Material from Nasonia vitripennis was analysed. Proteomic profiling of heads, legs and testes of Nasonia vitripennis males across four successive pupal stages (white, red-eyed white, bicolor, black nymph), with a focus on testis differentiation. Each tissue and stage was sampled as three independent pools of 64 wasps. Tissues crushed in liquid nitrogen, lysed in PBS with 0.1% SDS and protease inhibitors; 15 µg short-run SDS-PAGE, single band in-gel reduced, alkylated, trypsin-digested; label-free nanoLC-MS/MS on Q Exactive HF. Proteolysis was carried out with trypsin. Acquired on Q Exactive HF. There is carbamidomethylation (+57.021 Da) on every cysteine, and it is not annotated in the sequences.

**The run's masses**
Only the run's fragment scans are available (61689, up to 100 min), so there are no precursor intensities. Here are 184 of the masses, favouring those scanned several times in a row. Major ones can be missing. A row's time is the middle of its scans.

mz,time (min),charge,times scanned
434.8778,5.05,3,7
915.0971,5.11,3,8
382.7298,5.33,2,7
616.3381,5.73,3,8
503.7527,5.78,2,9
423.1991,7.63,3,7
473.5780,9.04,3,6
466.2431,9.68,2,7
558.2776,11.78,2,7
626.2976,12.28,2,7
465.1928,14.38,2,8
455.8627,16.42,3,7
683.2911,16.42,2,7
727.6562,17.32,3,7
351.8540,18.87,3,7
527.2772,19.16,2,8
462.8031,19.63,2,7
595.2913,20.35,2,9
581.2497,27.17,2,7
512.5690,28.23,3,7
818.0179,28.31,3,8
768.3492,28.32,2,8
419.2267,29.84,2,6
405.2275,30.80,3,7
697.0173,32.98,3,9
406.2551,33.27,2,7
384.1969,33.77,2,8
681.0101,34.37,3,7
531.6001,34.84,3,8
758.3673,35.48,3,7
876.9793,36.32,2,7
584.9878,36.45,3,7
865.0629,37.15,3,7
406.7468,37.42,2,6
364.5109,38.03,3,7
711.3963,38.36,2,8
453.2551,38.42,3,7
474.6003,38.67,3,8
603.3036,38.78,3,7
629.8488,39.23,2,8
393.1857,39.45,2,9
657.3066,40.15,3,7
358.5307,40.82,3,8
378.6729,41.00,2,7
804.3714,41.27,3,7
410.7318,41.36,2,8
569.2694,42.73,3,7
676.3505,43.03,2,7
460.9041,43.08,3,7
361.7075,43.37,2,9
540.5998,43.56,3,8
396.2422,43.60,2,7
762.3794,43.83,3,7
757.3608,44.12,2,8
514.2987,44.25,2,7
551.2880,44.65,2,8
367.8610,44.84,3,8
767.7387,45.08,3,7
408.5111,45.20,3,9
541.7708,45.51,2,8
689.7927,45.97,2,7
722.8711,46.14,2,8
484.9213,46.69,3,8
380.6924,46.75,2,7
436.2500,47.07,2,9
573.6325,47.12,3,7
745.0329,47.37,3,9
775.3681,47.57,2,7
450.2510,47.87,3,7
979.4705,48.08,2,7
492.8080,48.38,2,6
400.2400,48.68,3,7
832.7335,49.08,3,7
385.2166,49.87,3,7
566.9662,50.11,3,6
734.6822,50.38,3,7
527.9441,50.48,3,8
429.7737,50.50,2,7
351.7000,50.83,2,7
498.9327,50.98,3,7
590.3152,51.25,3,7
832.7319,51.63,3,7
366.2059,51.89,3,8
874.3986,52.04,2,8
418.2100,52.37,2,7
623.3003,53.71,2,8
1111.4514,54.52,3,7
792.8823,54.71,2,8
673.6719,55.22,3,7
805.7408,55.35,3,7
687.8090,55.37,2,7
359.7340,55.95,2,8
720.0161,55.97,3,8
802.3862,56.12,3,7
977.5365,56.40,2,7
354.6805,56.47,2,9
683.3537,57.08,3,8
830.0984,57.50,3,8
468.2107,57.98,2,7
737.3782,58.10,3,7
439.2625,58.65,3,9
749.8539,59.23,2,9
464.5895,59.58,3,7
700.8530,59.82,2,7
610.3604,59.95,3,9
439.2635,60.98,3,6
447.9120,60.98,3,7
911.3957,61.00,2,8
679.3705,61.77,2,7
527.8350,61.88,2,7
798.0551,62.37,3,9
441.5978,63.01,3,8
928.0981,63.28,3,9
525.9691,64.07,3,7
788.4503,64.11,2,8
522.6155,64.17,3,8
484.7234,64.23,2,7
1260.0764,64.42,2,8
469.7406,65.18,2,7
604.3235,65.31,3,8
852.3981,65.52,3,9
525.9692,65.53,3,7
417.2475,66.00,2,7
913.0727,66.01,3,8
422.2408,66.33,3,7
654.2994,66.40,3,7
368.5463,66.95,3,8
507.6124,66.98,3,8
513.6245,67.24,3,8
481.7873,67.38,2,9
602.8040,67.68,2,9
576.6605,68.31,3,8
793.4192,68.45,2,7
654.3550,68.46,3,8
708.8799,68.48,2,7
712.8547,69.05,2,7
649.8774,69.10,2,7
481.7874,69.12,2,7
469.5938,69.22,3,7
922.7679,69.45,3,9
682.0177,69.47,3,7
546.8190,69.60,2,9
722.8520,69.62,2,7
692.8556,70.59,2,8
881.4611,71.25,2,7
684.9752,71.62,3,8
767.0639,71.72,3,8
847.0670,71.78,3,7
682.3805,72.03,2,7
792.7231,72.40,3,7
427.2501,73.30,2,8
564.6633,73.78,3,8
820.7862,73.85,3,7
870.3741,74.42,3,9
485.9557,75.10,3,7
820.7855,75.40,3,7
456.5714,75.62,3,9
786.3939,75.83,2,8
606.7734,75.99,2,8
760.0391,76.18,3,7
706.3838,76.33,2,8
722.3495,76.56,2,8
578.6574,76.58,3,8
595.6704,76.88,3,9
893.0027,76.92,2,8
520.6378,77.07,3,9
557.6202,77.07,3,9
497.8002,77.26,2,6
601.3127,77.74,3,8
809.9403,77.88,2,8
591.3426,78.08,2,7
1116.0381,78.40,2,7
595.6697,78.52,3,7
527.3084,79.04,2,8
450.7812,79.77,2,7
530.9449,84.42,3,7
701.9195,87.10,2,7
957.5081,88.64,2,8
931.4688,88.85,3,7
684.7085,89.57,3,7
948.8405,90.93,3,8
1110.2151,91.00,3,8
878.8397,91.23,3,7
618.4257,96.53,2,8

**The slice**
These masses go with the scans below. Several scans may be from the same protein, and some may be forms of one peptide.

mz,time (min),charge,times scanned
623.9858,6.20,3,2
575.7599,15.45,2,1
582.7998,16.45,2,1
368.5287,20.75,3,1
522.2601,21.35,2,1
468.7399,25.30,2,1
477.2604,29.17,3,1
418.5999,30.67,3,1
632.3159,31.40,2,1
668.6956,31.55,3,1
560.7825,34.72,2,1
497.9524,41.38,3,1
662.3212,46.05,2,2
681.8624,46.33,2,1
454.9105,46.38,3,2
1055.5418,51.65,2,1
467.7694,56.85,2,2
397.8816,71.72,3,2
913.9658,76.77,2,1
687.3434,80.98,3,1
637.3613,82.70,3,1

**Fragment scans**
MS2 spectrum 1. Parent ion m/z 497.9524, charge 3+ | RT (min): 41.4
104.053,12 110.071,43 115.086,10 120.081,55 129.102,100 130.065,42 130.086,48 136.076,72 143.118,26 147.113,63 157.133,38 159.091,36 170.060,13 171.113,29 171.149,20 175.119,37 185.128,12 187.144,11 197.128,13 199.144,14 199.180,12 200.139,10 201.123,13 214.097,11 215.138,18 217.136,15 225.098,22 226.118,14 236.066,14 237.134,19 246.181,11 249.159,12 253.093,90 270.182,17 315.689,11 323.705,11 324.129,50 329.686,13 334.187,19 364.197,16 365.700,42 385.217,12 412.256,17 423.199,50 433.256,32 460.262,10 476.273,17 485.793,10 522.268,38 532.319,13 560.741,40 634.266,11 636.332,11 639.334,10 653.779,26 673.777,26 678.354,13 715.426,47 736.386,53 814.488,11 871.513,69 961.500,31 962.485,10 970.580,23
Candidate sequences:
* DHAVVVGVFRPPAK (confidence 99%)
Source protein: rRNA 2'-O-methyltransferase fibrillarin (100117537, A0A7M7GAR8)
Identified fragments:
- 147.113: y1
- 412.256: y4
- 715.426: y6
- 814.488: y7
- 871.513: y8
- 970.580: y9
- 485.793: y9++
- 253.093: b2
- 324.129: b3
- 423.199: b4
- 522.268: b5
- 678.354: b7
- 129.102: y1-H2O
- 130.086: y1-NH3
- 200.139: y2-H2O
- 201.123: y2-NH3
- 225.098: a2
- 270.182: int. AVV
- 110.071: H immonium
- 120.081: F immonium
Probable co-eluting peptide: VPVHVPQPYTVEK [z=3] - b2 197.128, b4 433.256, y4 476.273, b5 532.319, y5 639.334, y6 736.386, y8 961.500

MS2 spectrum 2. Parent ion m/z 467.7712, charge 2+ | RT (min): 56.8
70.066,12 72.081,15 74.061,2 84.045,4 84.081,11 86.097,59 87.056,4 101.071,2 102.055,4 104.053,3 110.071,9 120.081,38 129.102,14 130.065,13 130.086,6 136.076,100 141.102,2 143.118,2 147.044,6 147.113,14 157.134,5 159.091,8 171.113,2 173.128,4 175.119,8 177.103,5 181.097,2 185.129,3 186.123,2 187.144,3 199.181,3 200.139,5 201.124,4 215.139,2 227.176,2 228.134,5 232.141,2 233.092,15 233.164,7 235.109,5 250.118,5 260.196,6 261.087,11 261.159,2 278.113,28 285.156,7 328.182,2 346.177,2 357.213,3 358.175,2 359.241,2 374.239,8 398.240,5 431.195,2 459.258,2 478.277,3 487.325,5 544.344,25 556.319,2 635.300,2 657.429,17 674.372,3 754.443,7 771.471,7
Candidate sequences:
* YNLGLNLK (confidence 99%)
Source protein: 5'-3' exoribonuclease 2 (100119339, A0A7M7IUX8)
Identified fragments:
- 147.113: y1
- 260.196: y2
- 374.239: y3
- 487.325: y4
- 544.344: y5
- 657.429: y6
- 771.471: y7
- 278.113: b2
- 129.102: y1-H2O
- 130.086: y1-NH3
- 357.213: y3-NH3
- 754.443: y7-NH3
- 261.087: b2-NH3
- 431.195: b4-NH3
- 250.118: a2
- 459.258: prec-NH3++
- 143.118: int. LG-CO
- 171.113: int. LG
- 200.139: int. NL-CO
- 228.134: int. NL
- 285.156: int. NLG
- 398.240: int. NLGL
- 84.081: K-NH3 immonium
- 86.097: L/I immonium
- 87.056: N immonium
- 136.076: Y immonium

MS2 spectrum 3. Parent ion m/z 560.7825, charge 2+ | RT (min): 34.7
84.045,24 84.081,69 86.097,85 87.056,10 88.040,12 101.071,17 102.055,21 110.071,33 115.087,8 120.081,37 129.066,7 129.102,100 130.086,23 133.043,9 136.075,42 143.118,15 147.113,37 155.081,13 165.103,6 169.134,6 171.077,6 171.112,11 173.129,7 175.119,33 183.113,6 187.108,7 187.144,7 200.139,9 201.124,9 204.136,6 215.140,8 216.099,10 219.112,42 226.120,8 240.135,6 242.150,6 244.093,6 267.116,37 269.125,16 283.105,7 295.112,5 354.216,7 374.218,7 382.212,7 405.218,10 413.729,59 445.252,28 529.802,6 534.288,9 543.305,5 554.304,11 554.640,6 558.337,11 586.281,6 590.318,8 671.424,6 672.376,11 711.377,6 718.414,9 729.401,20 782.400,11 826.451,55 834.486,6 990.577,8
Candidate sequences:
* YMPGNIAAQR (confidence 99%)
Source protein: 5'-3' exoribonuclease 2 (100119339, A0A7M7IUX8)
Identified fragments:
- 175.119: y1
- 374.218: y3
- 445.252: y4
- 558.337: y5
- 672.376: y6
- 729.401: y7
- 826.451: y8
- 413.729: y8++
- 295.112: b2
- 405.218: y8-NH3++
- 267.116: a2
- 269.125: int. PGN
- 382.212: int. PGNI
- 84.045: Q-NH3 immonium
- 86.097: L/I immonium
- 87.056: N immonium
- 101.071: Q immonium
- 136.075: Y immonium

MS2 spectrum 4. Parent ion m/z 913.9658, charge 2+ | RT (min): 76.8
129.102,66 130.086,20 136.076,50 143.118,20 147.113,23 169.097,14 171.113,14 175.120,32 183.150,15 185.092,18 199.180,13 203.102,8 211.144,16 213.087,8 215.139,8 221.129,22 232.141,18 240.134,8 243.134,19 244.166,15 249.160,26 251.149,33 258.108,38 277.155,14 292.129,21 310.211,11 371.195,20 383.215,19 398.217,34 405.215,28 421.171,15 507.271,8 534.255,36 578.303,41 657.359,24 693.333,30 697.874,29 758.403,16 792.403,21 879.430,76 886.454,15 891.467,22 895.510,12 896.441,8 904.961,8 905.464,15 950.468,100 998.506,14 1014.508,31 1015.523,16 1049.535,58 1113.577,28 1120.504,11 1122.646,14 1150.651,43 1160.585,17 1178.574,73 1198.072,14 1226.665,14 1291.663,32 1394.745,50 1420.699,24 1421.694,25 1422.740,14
Candidate sequences:
* TTETPALVQQLFDHAR (confidence 90%)
Source protein: 5'-3' exoribonuclease 2 (100119339, A0A7M7IUX8)
Identified fragments:
- 175.120: y1
- 383.215: y3
- 758.403: y6
- 886.454: y7
- 1014.508: y8
- 1113.577: y9
- 1226.665: y10
- 1394.745: y12
- 697.874: y12++
- 203.102: b2
- 185.092: b2-H2O
- 904.961: prec-H2O++
- 905.464: prec-NH3++

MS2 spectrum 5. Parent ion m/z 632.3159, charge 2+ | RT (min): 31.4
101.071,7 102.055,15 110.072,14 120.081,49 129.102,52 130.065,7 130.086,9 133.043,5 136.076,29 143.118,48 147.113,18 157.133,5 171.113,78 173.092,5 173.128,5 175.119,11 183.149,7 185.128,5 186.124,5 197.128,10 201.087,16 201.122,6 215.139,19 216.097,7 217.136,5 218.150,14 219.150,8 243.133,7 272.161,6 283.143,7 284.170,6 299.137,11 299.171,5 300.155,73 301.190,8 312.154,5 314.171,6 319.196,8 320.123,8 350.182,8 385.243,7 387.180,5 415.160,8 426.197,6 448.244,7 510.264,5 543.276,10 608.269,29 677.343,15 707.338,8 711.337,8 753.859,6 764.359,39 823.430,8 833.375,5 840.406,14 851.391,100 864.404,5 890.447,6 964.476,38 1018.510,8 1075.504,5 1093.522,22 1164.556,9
Candidate sequences:
* VAEISGVCETAK (confidence 99%)
Source protein: Plus3 domain-containing protein (A0A7M7T731)
Identified fragments:
- 147.113: y1
- 218.150: y2
- 319.196: y3
- 448.244: y4
- 608.269: y5
- 707.338: y6
- 764.359: y7
- 851.391: y8
- 426.197: y8++
- 964.476: y9
- 1093.522: y10
- 1164.556: y11
- 171.113: b2
- 300.155: b3
- 129.102: y1-H2O
- 130.086: y1-NH3
- 201.122: y2-NH3
- 301.190: y3-H2O
- 833.375: y8-H2O
- 1075.504: y10-H2O
- 143.118: a2
- 272.161: a3
- 173.092: int. TA
- 201.087: int. AE
- 215.139: int. EI-CO
- 243.133: int. EI
- 314.171: int. AEI
- 102.055: E immonium
- 133.043: C(cam) immonium

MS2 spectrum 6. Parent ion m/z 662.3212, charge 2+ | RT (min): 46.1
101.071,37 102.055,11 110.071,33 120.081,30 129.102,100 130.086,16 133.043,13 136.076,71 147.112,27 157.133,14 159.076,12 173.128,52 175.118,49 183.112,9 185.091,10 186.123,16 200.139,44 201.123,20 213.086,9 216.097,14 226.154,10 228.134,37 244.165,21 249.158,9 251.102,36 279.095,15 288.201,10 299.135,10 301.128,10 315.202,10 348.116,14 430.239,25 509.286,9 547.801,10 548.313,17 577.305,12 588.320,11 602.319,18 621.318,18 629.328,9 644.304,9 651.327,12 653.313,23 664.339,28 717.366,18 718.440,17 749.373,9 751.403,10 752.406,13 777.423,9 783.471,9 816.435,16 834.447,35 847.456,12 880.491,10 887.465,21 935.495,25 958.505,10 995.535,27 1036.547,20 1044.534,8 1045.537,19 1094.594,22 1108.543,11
Candidate sequences:
* DYSAAVEYHLR (confidence 99%)
Source protein: G-protein-signaling modulator 2 (100122113, A0A7M7QF42)
Identified fragments:
- 175.118: y1
- 288.201: y2
- 588.320: y4
- 717.366: y5
- 816.435: y6
- 887.465: y7
- 958.505: y8
- 1045.537: y9
- 279.095: b2
- 348.116: b3-H2O
- 251.102: a2
- 653.313: prec-H2O++
- 102.055: E immonium
- 110.071: H immonium
- 136.076: Y immonium

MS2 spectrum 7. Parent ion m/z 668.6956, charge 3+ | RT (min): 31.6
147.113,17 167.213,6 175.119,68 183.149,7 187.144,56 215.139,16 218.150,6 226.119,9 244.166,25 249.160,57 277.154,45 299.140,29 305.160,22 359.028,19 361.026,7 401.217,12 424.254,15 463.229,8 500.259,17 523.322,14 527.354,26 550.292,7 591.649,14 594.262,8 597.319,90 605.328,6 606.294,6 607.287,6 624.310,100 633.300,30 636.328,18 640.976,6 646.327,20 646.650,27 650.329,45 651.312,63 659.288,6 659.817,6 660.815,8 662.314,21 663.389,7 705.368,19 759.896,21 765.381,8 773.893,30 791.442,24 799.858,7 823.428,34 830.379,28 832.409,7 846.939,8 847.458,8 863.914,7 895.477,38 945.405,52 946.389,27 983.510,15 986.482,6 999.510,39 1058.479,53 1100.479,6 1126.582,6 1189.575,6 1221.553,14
Candidate sequences:
* TLPPIQNIQPQQHQHPK (confidence 75%)
Source protein: 5'-3' exoribonuclease 2 (100119339, A0A7M7IUX8), if the peptide is right
Identified fragments:
- 147.113: y1
- 244.166: y2
- 999.510: y8
- 500.259: y8++
- 895.477: y15++
- 597.319: y15+++
- 215.139: b2
- 187.144: a2

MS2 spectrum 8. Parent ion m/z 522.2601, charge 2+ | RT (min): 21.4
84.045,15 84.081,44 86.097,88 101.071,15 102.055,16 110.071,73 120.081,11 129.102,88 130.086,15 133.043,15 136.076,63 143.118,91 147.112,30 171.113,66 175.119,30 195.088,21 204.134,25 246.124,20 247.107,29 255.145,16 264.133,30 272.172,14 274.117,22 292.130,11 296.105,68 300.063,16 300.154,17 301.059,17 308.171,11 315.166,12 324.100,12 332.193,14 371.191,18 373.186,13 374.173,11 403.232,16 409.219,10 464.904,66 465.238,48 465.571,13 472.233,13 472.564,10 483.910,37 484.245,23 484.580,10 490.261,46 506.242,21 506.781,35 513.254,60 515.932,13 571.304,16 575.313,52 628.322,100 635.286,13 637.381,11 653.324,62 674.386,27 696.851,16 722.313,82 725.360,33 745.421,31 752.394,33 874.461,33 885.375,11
Candidate sequences:
* QYVYSAQGK (confidence 99%)
Source protein: 5'-3' exoribonuclease 2 (100119339, A0A7M7IUX8)
Identified fragments:
- 147.112: y1
- 204.134: y2
- 332.193: y3
- 403.232: y4
- 490.261: y5
- 653.324: y6
- 752.394: y7
- 292.130: b2
- 129.102: y1-H2O
- 130.086: y1-NH3
- 315.166: y3-NH3
- 274.117: b2-H2O
- 373.186: b3-H2O
- 374.173: b3-NH3
- 101.071: a1
- 264.133: a2
- 513.254: prec-H2O++
- 84.045: Q-NH3 immonium
- 84.081: K-NH3 immonium
- 136.076: Y immonium
Probable co-eluting peptide: AVEAVGNASVK [z=2] - b2 171.113, b3 300.154, b4 371.191, y6 575.313, y7 674.386, y8 745.421, y9 874.461

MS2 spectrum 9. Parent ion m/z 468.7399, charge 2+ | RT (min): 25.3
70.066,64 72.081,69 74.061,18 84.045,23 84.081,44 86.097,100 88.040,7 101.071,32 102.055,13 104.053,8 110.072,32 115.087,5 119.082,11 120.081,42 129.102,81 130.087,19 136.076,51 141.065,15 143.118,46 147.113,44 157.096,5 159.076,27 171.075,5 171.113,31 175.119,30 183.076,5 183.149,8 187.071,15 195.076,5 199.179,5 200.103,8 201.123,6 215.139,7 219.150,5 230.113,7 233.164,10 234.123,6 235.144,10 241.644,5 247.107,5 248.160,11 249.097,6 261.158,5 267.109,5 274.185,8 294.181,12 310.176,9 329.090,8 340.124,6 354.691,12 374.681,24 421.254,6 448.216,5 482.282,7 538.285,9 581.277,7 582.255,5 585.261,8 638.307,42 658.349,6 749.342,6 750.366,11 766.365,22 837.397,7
Candidate sequences:
* VAQGCFVR (confidence 99%)
Source protein: Plus3 domain-containing protein (A0A7M7T731)
Identified fragments:
- 175.119: y1
- 274.185: y2
- 421.254: y3
- 581.277: y4
- 638.307: y5
- 766.365: y6
- 837.397: y7
- 171.113: b2
- 749.342: y6-NH3
- 143.118: a2
- 72.081: V immonium
- 84.045: Q-NH3 immonium
- 101.071: Q immonium
- 120.081: F immonium

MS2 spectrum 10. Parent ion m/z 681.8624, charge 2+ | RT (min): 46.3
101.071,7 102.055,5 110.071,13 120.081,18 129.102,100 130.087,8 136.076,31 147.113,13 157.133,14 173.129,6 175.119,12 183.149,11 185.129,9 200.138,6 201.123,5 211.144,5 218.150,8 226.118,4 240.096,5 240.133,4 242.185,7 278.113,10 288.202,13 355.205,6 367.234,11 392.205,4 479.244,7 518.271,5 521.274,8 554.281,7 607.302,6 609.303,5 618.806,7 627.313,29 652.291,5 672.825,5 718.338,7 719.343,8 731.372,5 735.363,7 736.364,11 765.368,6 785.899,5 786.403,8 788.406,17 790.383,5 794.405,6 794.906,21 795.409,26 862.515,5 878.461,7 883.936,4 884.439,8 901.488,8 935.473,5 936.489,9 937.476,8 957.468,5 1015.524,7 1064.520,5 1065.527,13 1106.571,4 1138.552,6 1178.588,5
Candidate sequences:
* ALYNLGNVYHAK (confidence 99%)
Source protein: G-protein-signaling modulator 2 (100122113, A0A7M7QF42)
Identified fragments:
- 147.113: y1
- 218.150: y2
- 355.205: y3
- 518.271: y4
- 731.372: y6
- 788.406: y7
- 901.488: y8
- 1015.524: y9
- 1178.588: y10
- 185.129: b2
- 129.102: y1-H2O
- 130.087: y1-NH3
- 200.138: y2-H2O
- 201.123: y2-NH3
- 157.133: a2
- 110.071: H immonium
- 136.076: Y immonium

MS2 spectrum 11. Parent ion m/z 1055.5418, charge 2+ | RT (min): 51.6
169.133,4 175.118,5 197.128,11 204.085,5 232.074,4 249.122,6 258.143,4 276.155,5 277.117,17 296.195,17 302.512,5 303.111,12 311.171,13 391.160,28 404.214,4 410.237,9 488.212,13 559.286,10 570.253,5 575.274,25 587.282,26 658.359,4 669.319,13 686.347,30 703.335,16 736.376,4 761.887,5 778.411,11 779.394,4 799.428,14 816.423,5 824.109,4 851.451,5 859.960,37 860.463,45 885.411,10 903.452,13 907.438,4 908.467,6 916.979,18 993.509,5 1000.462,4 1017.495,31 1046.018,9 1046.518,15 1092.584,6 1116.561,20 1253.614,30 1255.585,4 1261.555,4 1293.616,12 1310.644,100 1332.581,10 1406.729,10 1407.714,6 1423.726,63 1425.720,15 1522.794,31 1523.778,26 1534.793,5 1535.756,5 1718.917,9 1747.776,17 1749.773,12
Candidate sequences: none found

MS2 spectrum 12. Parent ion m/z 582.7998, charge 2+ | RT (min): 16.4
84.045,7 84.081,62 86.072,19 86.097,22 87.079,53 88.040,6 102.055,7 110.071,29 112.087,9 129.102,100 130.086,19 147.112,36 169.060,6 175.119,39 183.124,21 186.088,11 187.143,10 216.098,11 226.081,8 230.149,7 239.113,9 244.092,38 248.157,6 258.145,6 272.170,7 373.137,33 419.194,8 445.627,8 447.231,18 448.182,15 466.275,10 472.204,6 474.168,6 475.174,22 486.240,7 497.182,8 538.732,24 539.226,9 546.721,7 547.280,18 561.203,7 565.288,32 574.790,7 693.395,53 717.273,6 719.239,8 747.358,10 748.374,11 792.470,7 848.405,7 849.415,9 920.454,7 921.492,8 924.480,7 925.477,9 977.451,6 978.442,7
Candidate sequences:
* NEEVPGYTKK (confidence 90%)
Source protein: 5'-3' exoribonuclease 2 (100119339, A0A7M7IUX8)
Identified fragments:
- 147.112: y1
- 693.395: y6
- 792.470: y7
- 921.492: y8
- 244.092: b2
- 373.137: b3
- 472.204: b4
- 129.102: y1-H2O
- 130.086: y1-NH3
- 226.081: b2-H2O
- 216.098: a2
- 419.194: int. PGYT
- 84.045: E-H2O immonium
- 84.081: K-NH3 immonium
- 102.055: E immonium

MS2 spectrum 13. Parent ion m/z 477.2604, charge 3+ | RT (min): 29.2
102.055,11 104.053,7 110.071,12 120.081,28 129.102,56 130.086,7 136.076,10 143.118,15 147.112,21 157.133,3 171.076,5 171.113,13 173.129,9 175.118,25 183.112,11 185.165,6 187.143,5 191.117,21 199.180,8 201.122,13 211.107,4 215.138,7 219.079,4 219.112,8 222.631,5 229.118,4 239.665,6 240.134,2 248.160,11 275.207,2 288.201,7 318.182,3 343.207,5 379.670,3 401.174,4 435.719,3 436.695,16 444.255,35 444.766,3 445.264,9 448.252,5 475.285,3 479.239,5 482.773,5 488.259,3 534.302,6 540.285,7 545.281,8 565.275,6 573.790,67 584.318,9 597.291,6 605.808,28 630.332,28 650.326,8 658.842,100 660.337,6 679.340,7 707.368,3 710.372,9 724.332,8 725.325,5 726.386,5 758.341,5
Candidate sequences:
* IGIGNNNGRPVYR (confidence 99%)
Source protein: Plus3 domain-containing protein (A0A7M7T731)
Identified fragments:
- 175.118: y1
- 534.302: y4
- 488.259: y8++
- 545.281: y9++
- 573.790: y10++
- 630.332: y11++
- 658.842: y12++
- 171.113: b2
- 565.275: y10-NH3++
- 650.326: y12-NH3++
- 143.118: a2
- 136.076: Y immonium

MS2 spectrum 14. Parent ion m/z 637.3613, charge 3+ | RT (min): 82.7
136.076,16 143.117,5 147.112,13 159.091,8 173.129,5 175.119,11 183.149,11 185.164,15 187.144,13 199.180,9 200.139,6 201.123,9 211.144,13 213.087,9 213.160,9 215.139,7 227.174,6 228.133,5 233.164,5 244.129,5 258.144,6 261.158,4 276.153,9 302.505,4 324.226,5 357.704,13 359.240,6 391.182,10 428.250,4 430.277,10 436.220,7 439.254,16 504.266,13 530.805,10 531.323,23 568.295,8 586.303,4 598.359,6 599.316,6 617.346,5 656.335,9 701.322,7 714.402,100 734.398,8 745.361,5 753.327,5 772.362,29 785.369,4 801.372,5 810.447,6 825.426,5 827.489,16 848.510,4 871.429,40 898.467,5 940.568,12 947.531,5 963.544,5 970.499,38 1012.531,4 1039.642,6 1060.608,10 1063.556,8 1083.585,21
Candidate sequences:
* KQEWEAVVLIPLIDEK (confidence 99%)
Source protein: 5'-3' exoribonuclease 2 (100119339, A0A7M7IUX8)
Identified fragments:
- 147.112: y1
- 276.153: y2
- 391.182: y3
- 504.266: y4
- 617.346: y5
- 714.402: y6
- 357.704: y6++
- 827.489: y7
- 940.568: y8
- 1039.642: y9
- 701.322: b5
- 772.362: b6
- 871.429: b7
- 436.220: b7++
- 970.499: b8
- 1083.585: b9
- 258.144: y2-H2O
- 183.149: int. IP-CO
- 185.164: int. VL-CO
- 199.180: int. LI-CO
- 211.144: int. IP
- 213.160: int. VL
- 227.174: int. LI
- 324.226: int. LIP
- 439.254: int. PLID
- 568.295: int. PLIDE
- 159.091: W immonium

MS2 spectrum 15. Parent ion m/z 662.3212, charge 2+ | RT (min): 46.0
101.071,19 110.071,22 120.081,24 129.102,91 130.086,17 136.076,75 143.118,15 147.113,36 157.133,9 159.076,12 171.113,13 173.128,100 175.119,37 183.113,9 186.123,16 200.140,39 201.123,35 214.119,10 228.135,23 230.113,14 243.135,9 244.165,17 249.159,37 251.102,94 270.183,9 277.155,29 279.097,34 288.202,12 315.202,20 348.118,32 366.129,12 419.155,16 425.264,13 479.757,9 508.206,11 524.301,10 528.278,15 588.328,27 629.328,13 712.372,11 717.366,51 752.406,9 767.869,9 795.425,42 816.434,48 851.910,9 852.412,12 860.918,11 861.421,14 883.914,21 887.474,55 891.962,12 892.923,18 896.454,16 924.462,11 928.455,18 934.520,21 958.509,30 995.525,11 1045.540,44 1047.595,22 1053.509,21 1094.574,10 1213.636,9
Same precursor as scan 6 and at about the same time. The peaks in common include scan 6's y1, y2, y4, y5, y6, y7, y8 and y9.
Candidate sequences:
* DYSAAVEYHLR (confidence 99%)
Source protein: G-protein-signaling modulator 2 (100122113, A0A7M7QF42)
Identified fragments:
- 175.119: y1
- 288.202: y2
- 425.264: y3
- 588.328: y4
- 717.366: y5
- 816.434: y6
- 887.474: y7
- 958.509: y8
- 479.757: y8++
- 1045.540: y9
- 279.097: b2
- 366.129: b3
- 508.206: b5
- 348.118: b3-H2O
- 419.155: b4-H2O
- 251.102: a2
- 230.113: int. SAA
- 110.071: H immonium
- 136.076: Y immonium
Probable co-eluting peptide: VGIEEPTTYVSK [z=2] - y1 147.113, b3 270.183, y7 795.425, y8 924.462, y9 1053.509

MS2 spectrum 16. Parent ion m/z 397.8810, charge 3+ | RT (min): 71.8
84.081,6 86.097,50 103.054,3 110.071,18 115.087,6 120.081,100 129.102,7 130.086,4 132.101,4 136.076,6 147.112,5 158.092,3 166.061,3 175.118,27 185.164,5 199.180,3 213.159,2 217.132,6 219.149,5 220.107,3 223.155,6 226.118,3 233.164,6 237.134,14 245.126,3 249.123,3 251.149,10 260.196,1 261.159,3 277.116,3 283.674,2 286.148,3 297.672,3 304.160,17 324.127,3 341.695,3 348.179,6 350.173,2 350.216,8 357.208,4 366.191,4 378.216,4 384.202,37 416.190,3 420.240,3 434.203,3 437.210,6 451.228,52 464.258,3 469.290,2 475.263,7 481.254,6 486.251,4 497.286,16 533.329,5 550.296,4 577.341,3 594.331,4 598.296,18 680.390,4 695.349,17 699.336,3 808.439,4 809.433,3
Candidate sequences:
* FVHLPFFER (confidence 99%)
Source protein: Plus3 domain-containing protein (A0A7M7T731)
Identified fragments:
- 175.118: y1
- 304.160: y2
- 451.228: y3
- 226.118: y3++
- 598.296: y4
- 695.349: y5
- 348.179: y5++
- 808.439: y6
- 384.202: b3
- 497.286: b4
- 297.672: b5++
- 158.092: y1-NH3
- 286.148: y2-H2O
- 434.203: y3-NH3
- 366.191: b3-H2O
- 219.149: a2
- 469.290: a4
- 217.132: int. PF-CO
- 223.155: int. HL-CO
- 237.134: int. VH
- 245.126: int. PF
- 249.123: int. FE-CO
- 251.149: int. HL
- 277.116: int. FE
- 350.216: int. VHL
- 86.097: L/I immonium
- 110.071: H immonium
- 120.081: F immonium

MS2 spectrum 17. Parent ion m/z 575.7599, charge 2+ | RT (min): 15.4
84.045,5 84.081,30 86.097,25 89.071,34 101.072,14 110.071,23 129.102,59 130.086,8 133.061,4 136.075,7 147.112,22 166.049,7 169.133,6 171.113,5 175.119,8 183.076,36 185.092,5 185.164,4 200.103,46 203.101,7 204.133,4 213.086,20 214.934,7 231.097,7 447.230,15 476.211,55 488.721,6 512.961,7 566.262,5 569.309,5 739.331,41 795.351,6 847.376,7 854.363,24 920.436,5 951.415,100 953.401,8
Candidate sequences:
* AQPDYEGNTR (confidence 99%)
Source protein: 5'-3' exoribonuclease 2 (100119339, A0A7M7IUX8)
Identified fragments:
- 175.119: y1
- 447.230: y4
- 739.331: y6
- 854.363: y7
- 951.415: y8
- 476.211: y8++
- 200.103: b2
- 183.076: b2-NH3
- 185.092: int. PD-CO
- 213.086: int. PD
- 84.045: E-H2O immonium
- 101.072: Q immonium
- 136.075: Y immonium

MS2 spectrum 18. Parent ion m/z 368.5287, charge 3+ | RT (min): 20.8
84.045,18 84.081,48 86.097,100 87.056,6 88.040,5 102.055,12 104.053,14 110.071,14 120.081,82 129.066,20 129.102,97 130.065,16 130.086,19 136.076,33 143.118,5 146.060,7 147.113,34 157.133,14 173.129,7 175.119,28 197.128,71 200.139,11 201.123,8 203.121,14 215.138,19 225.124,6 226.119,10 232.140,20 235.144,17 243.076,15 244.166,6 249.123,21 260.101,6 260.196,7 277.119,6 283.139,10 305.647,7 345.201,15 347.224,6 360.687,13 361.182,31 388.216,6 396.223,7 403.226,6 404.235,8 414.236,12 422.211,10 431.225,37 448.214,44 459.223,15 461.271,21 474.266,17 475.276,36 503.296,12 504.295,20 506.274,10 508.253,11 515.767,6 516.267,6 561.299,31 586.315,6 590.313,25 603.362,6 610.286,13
Candidate sequences:
* EIGDKLSEGR (confidence 99%)
Source protein: G-protein-signaling modulator 2 (100122113, A0A7M7QF42)
Identified fragments:
- 175.119: y1
- 232.140: y2
- 361.182: y3
- 448.214: y4
- 561.299: y5
- 345.201: y6++
- 431.225: y8++
- 225.124: b2-H2O
- 102.055: a1
- 215.138: a2
- 414.236: int. IGDK
- 84.045: E-H2O immonium
- 84.081: K-NH3 immonium
- 86.097: L/I immonium
- 88.040: D immonium

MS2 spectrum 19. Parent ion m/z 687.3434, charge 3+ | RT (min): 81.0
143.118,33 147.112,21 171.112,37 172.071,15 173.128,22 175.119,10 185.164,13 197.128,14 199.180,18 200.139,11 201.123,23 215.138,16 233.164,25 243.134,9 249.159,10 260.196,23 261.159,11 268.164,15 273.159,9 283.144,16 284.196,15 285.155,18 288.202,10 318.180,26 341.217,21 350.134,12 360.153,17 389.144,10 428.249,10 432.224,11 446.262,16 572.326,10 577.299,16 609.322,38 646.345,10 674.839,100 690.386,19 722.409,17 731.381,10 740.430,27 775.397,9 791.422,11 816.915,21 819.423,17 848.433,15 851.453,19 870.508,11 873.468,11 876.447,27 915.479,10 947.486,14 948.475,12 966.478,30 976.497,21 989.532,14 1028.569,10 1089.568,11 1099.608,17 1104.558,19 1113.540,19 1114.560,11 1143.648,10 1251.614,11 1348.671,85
Candidate sequences:
* LGKYDLEQFDEIYADLK (confidence 99%)
Source protein: 5'-3' exoribonuclease 2 (100119339, A0A7M7IUX8)
Identified fragments:
- 147.112: y1
- 260.196: y2
- 446.262: y4
- 609.322: y5
- 722.409: y6
- 851.453: y7
- 966.478: y8
- 1113.540: y9
- 171.112: b2
- 577.299: b5
- 690.386: b6
- 819.423: b7
- 947.486: b8
- 428.249: y4-H2O
- 948.475: y8-H2O
- 143.118: a2
- 350.134: int. YAD
Probable co-eluting peptide: IGLIQFCISPPK [z=2] - b3 284.196, y3 341.217, y7 848.433, y8 976.497

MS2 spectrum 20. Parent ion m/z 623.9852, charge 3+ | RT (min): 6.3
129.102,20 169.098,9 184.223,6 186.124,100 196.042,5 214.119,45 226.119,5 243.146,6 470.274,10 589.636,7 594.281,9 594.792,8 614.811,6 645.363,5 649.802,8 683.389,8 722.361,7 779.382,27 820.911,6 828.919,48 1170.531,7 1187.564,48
Candidate sequences:
* NVVNKQPSNEDNKQQK (confidence 90%)
Source protein: 5'-3' exoribonuclease 2 (100119339, A0A7M7IUX8)
Identified fragments:
- 645.363: y5
- 1187.564: y10
- 594.281: y10++
- 722.361: y12++
- 779.382: y13++
- 828.919: y14++
- 214.119: b2
- 683.389: b6
- 129.102: y1-H2O
- 1170.531: y10-NH3
- 649.802: y11-NH3++
- 186.124: a2
- 226.119: int. QP
- 243.146: int. NK
- 470.274: int. VNKQ

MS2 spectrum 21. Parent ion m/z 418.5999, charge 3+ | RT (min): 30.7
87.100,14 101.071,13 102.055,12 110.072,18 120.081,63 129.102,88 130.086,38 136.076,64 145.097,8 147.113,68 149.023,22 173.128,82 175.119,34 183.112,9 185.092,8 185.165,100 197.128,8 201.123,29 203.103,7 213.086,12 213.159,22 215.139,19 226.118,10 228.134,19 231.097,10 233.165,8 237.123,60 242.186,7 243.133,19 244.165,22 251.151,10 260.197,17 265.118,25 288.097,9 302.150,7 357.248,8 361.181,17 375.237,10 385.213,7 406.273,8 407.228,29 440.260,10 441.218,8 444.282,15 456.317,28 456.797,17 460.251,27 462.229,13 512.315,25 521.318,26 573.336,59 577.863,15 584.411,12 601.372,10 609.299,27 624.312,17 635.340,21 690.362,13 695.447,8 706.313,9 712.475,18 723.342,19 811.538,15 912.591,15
Candidate sequences:
* VIETVQKPVLK (confidence 99%)
Source protein: Plus3 domain-containing protein (A0A7M7T731)
Identified fragments:
- 147.113: y1
- 260.197: y2
- 456.317: y4
- 584.411: y5
- 712.475: y6
- 811.538: y7
- 406.273: y7++
- 912.591: y8
- 456.797: y8++
- 521.318: y9++
- 577.863: y10++
- 213.159: b2
- 129.102: y1-H2O
- 130.086: y1-NH3
- 242.186: y2-H2O
- 695.447: y6-NH3
- 512.315: y9-H2O++
- 185.165: a2
- 101.071: Q immonium
- 102.055: E immonium
Probable co-eluting peptide: INFTEGR [z=2] - y1 175.119, b2 228.134, y3 361.181, y4 462.229, y5 609.299, y6 723.342

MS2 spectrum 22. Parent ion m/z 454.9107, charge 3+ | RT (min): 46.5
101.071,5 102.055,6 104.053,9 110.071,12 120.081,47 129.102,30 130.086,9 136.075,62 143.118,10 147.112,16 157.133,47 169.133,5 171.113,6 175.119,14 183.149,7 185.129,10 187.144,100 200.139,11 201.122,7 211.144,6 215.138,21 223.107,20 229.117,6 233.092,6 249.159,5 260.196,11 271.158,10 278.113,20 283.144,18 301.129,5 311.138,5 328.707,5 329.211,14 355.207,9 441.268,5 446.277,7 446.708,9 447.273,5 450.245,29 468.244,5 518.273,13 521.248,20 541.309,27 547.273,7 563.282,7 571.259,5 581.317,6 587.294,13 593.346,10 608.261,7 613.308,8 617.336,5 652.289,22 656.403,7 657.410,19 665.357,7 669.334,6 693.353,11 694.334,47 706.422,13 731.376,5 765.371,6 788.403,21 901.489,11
Same neutral mass as scan 10, at another charge and at about the same time. The peaks in common include that scan's b2, y1, y3, y4, y6, y7 and y8.
Candidate sequences:
* ALYNLGNVYHAK (confidence 99%)
Source protein: G-protein-signaling modulator 2 (100122113, A0A7M7QF42)
Identified fragments:
- 147.112: y1
- 355.207: y3
- 518.273: y4
- 617.336: y5
- 731.376: y6
- 788.403: y7
- 901.489: y8
- 185.129: b2
- 129.102: y1-H2O
- 130.086: y1-NH3
- 200.139: y2-H2O
- 201.122: y2-NH3
- 157.133: a2
- 110.071: H immonium
- 136.075: Y immonium

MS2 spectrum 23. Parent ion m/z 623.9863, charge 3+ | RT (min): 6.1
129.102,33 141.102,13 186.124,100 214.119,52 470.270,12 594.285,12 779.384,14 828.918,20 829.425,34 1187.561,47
Same precursor as scan 20 and at about the same time. Shared peaks include that scan's b2, y10, y10++, y13++ and y14++.
Candidate sequences:
* NVVNKQPSNEDNKQQK (confidence 60%)
Source protein: 5'-3' exoribonuclease 2 (100119339, A0A7M7IUX8), if the peptide is right
Identified fragments:
- 1187.561: y10
- 594.285: y10++
- 779.384: y13++
- 828.918: y14++
- 214.119: b2
- 129.102: y1-H2O
- 186.124: a2
- 470.270: int. VNKQ
- 829.425: y14++ iso1

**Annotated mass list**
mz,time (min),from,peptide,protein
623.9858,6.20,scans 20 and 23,NVVNKQPSNEDNKQQK,5'-3' exoribonuclease 2 (A0A7M7IUX8)
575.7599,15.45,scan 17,AQPDYEGNTR,5'-3' exoribonuclease 2 (A0A7M7IUX8)
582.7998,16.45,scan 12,NEEVPGYTKK,5'-3' exoribonuclease 2 (A0A7M7IUX8)
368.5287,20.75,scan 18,EIGDKLSEGR,G-protein-signaling modulator 2 (A0A7M7QF42)
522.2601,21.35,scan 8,QYVYSAQGK,5'-3' exoribonuclease 2 (A0A7M7IUX8)
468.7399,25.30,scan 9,VAQGCFVR,Plus3 domain-containing protein (A0A7M7T731)
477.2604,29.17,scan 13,IGIGNNNGRPVYR,Plus3 domain-containing protein (A0A7M7T731)
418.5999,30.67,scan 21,VIETVQKPVLK,Plus3 domain-containing protein (A0A7M7T731)
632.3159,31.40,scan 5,VAEISGVCETAK,Plus3 domain-containing protein (A0A7M7T731)
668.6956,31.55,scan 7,TLPPIQNIQPQQHQHPK (uncertain),"5'-3' exoribonuclease 2 (A0A7M7IUX8), if the peptide is right"
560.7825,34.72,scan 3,YMPGNIAAQR,5'-3' exoribonuclease 2 (A0A7M7IUX8)
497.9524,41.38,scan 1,DHAVVVGVFRPPAK,rRNA 2'-O-methyltransferase fibrillarin (A0A7M7GAR8)
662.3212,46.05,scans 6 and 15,DYSAAVEYHLR,G-protein-signaling modulator 2 (A0A7M7QF42)
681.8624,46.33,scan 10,ALYNLGNVYHAK,G-protein-signaling modulator 2 (A0A7M7QF42)
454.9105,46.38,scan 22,ALYNLGNVYHAK,G-protein-signaling modulator 2 (A0A7M7QF42)
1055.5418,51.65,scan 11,unassigned,-
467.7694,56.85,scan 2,YNLGLNLK,5'-3' exoribonuclease 2 (A0A7M7IUX8)
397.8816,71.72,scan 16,FVHLPFFER,Plus3 domain-containing protein (A0A7M7T731)
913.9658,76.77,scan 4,TTETPALVQQLFDHAR,5'-3' exoribonuclease 2 (A0A7M7IUX8)
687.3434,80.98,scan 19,LGKYDLEQFDEIYADLK,5'-3' exoribonuclease 2 (A0A7M7IUX8)
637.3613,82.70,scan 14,KQEWEAVVLIPLIDEK,5'-3' exoribonuclease 2 (A0A7M7IUX8)

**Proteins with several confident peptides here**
- Scans 2, 3, 4, 8, 12, 14, 17, 19 and 20: 9 peptides of 5'-3' exoribonuclease 2 (100119339, A0A7M7IUX8). These scans cover residues 190-199, 342-358, 552-567, 793-801, 899-908, 939-946, 951-960, 1411-1426 and 1647-1662 of its 1747 residues. Scans 7 and 23 may belong here too.
- Scans 5, 9, 13, 16 and 21: 5 peptides of Plus3 domain-containing protein (A0A7M7T731). These scans cover residues 364-405 and 614-624 of its 692 residues.
- Scans 6, 10, 15, 18 and 22: 3 peptides of G-protein-signaling modulator 2 (100122113, A0A7M7QF42). These scans cover residues 134-155 and 297-307 of its 614 residues.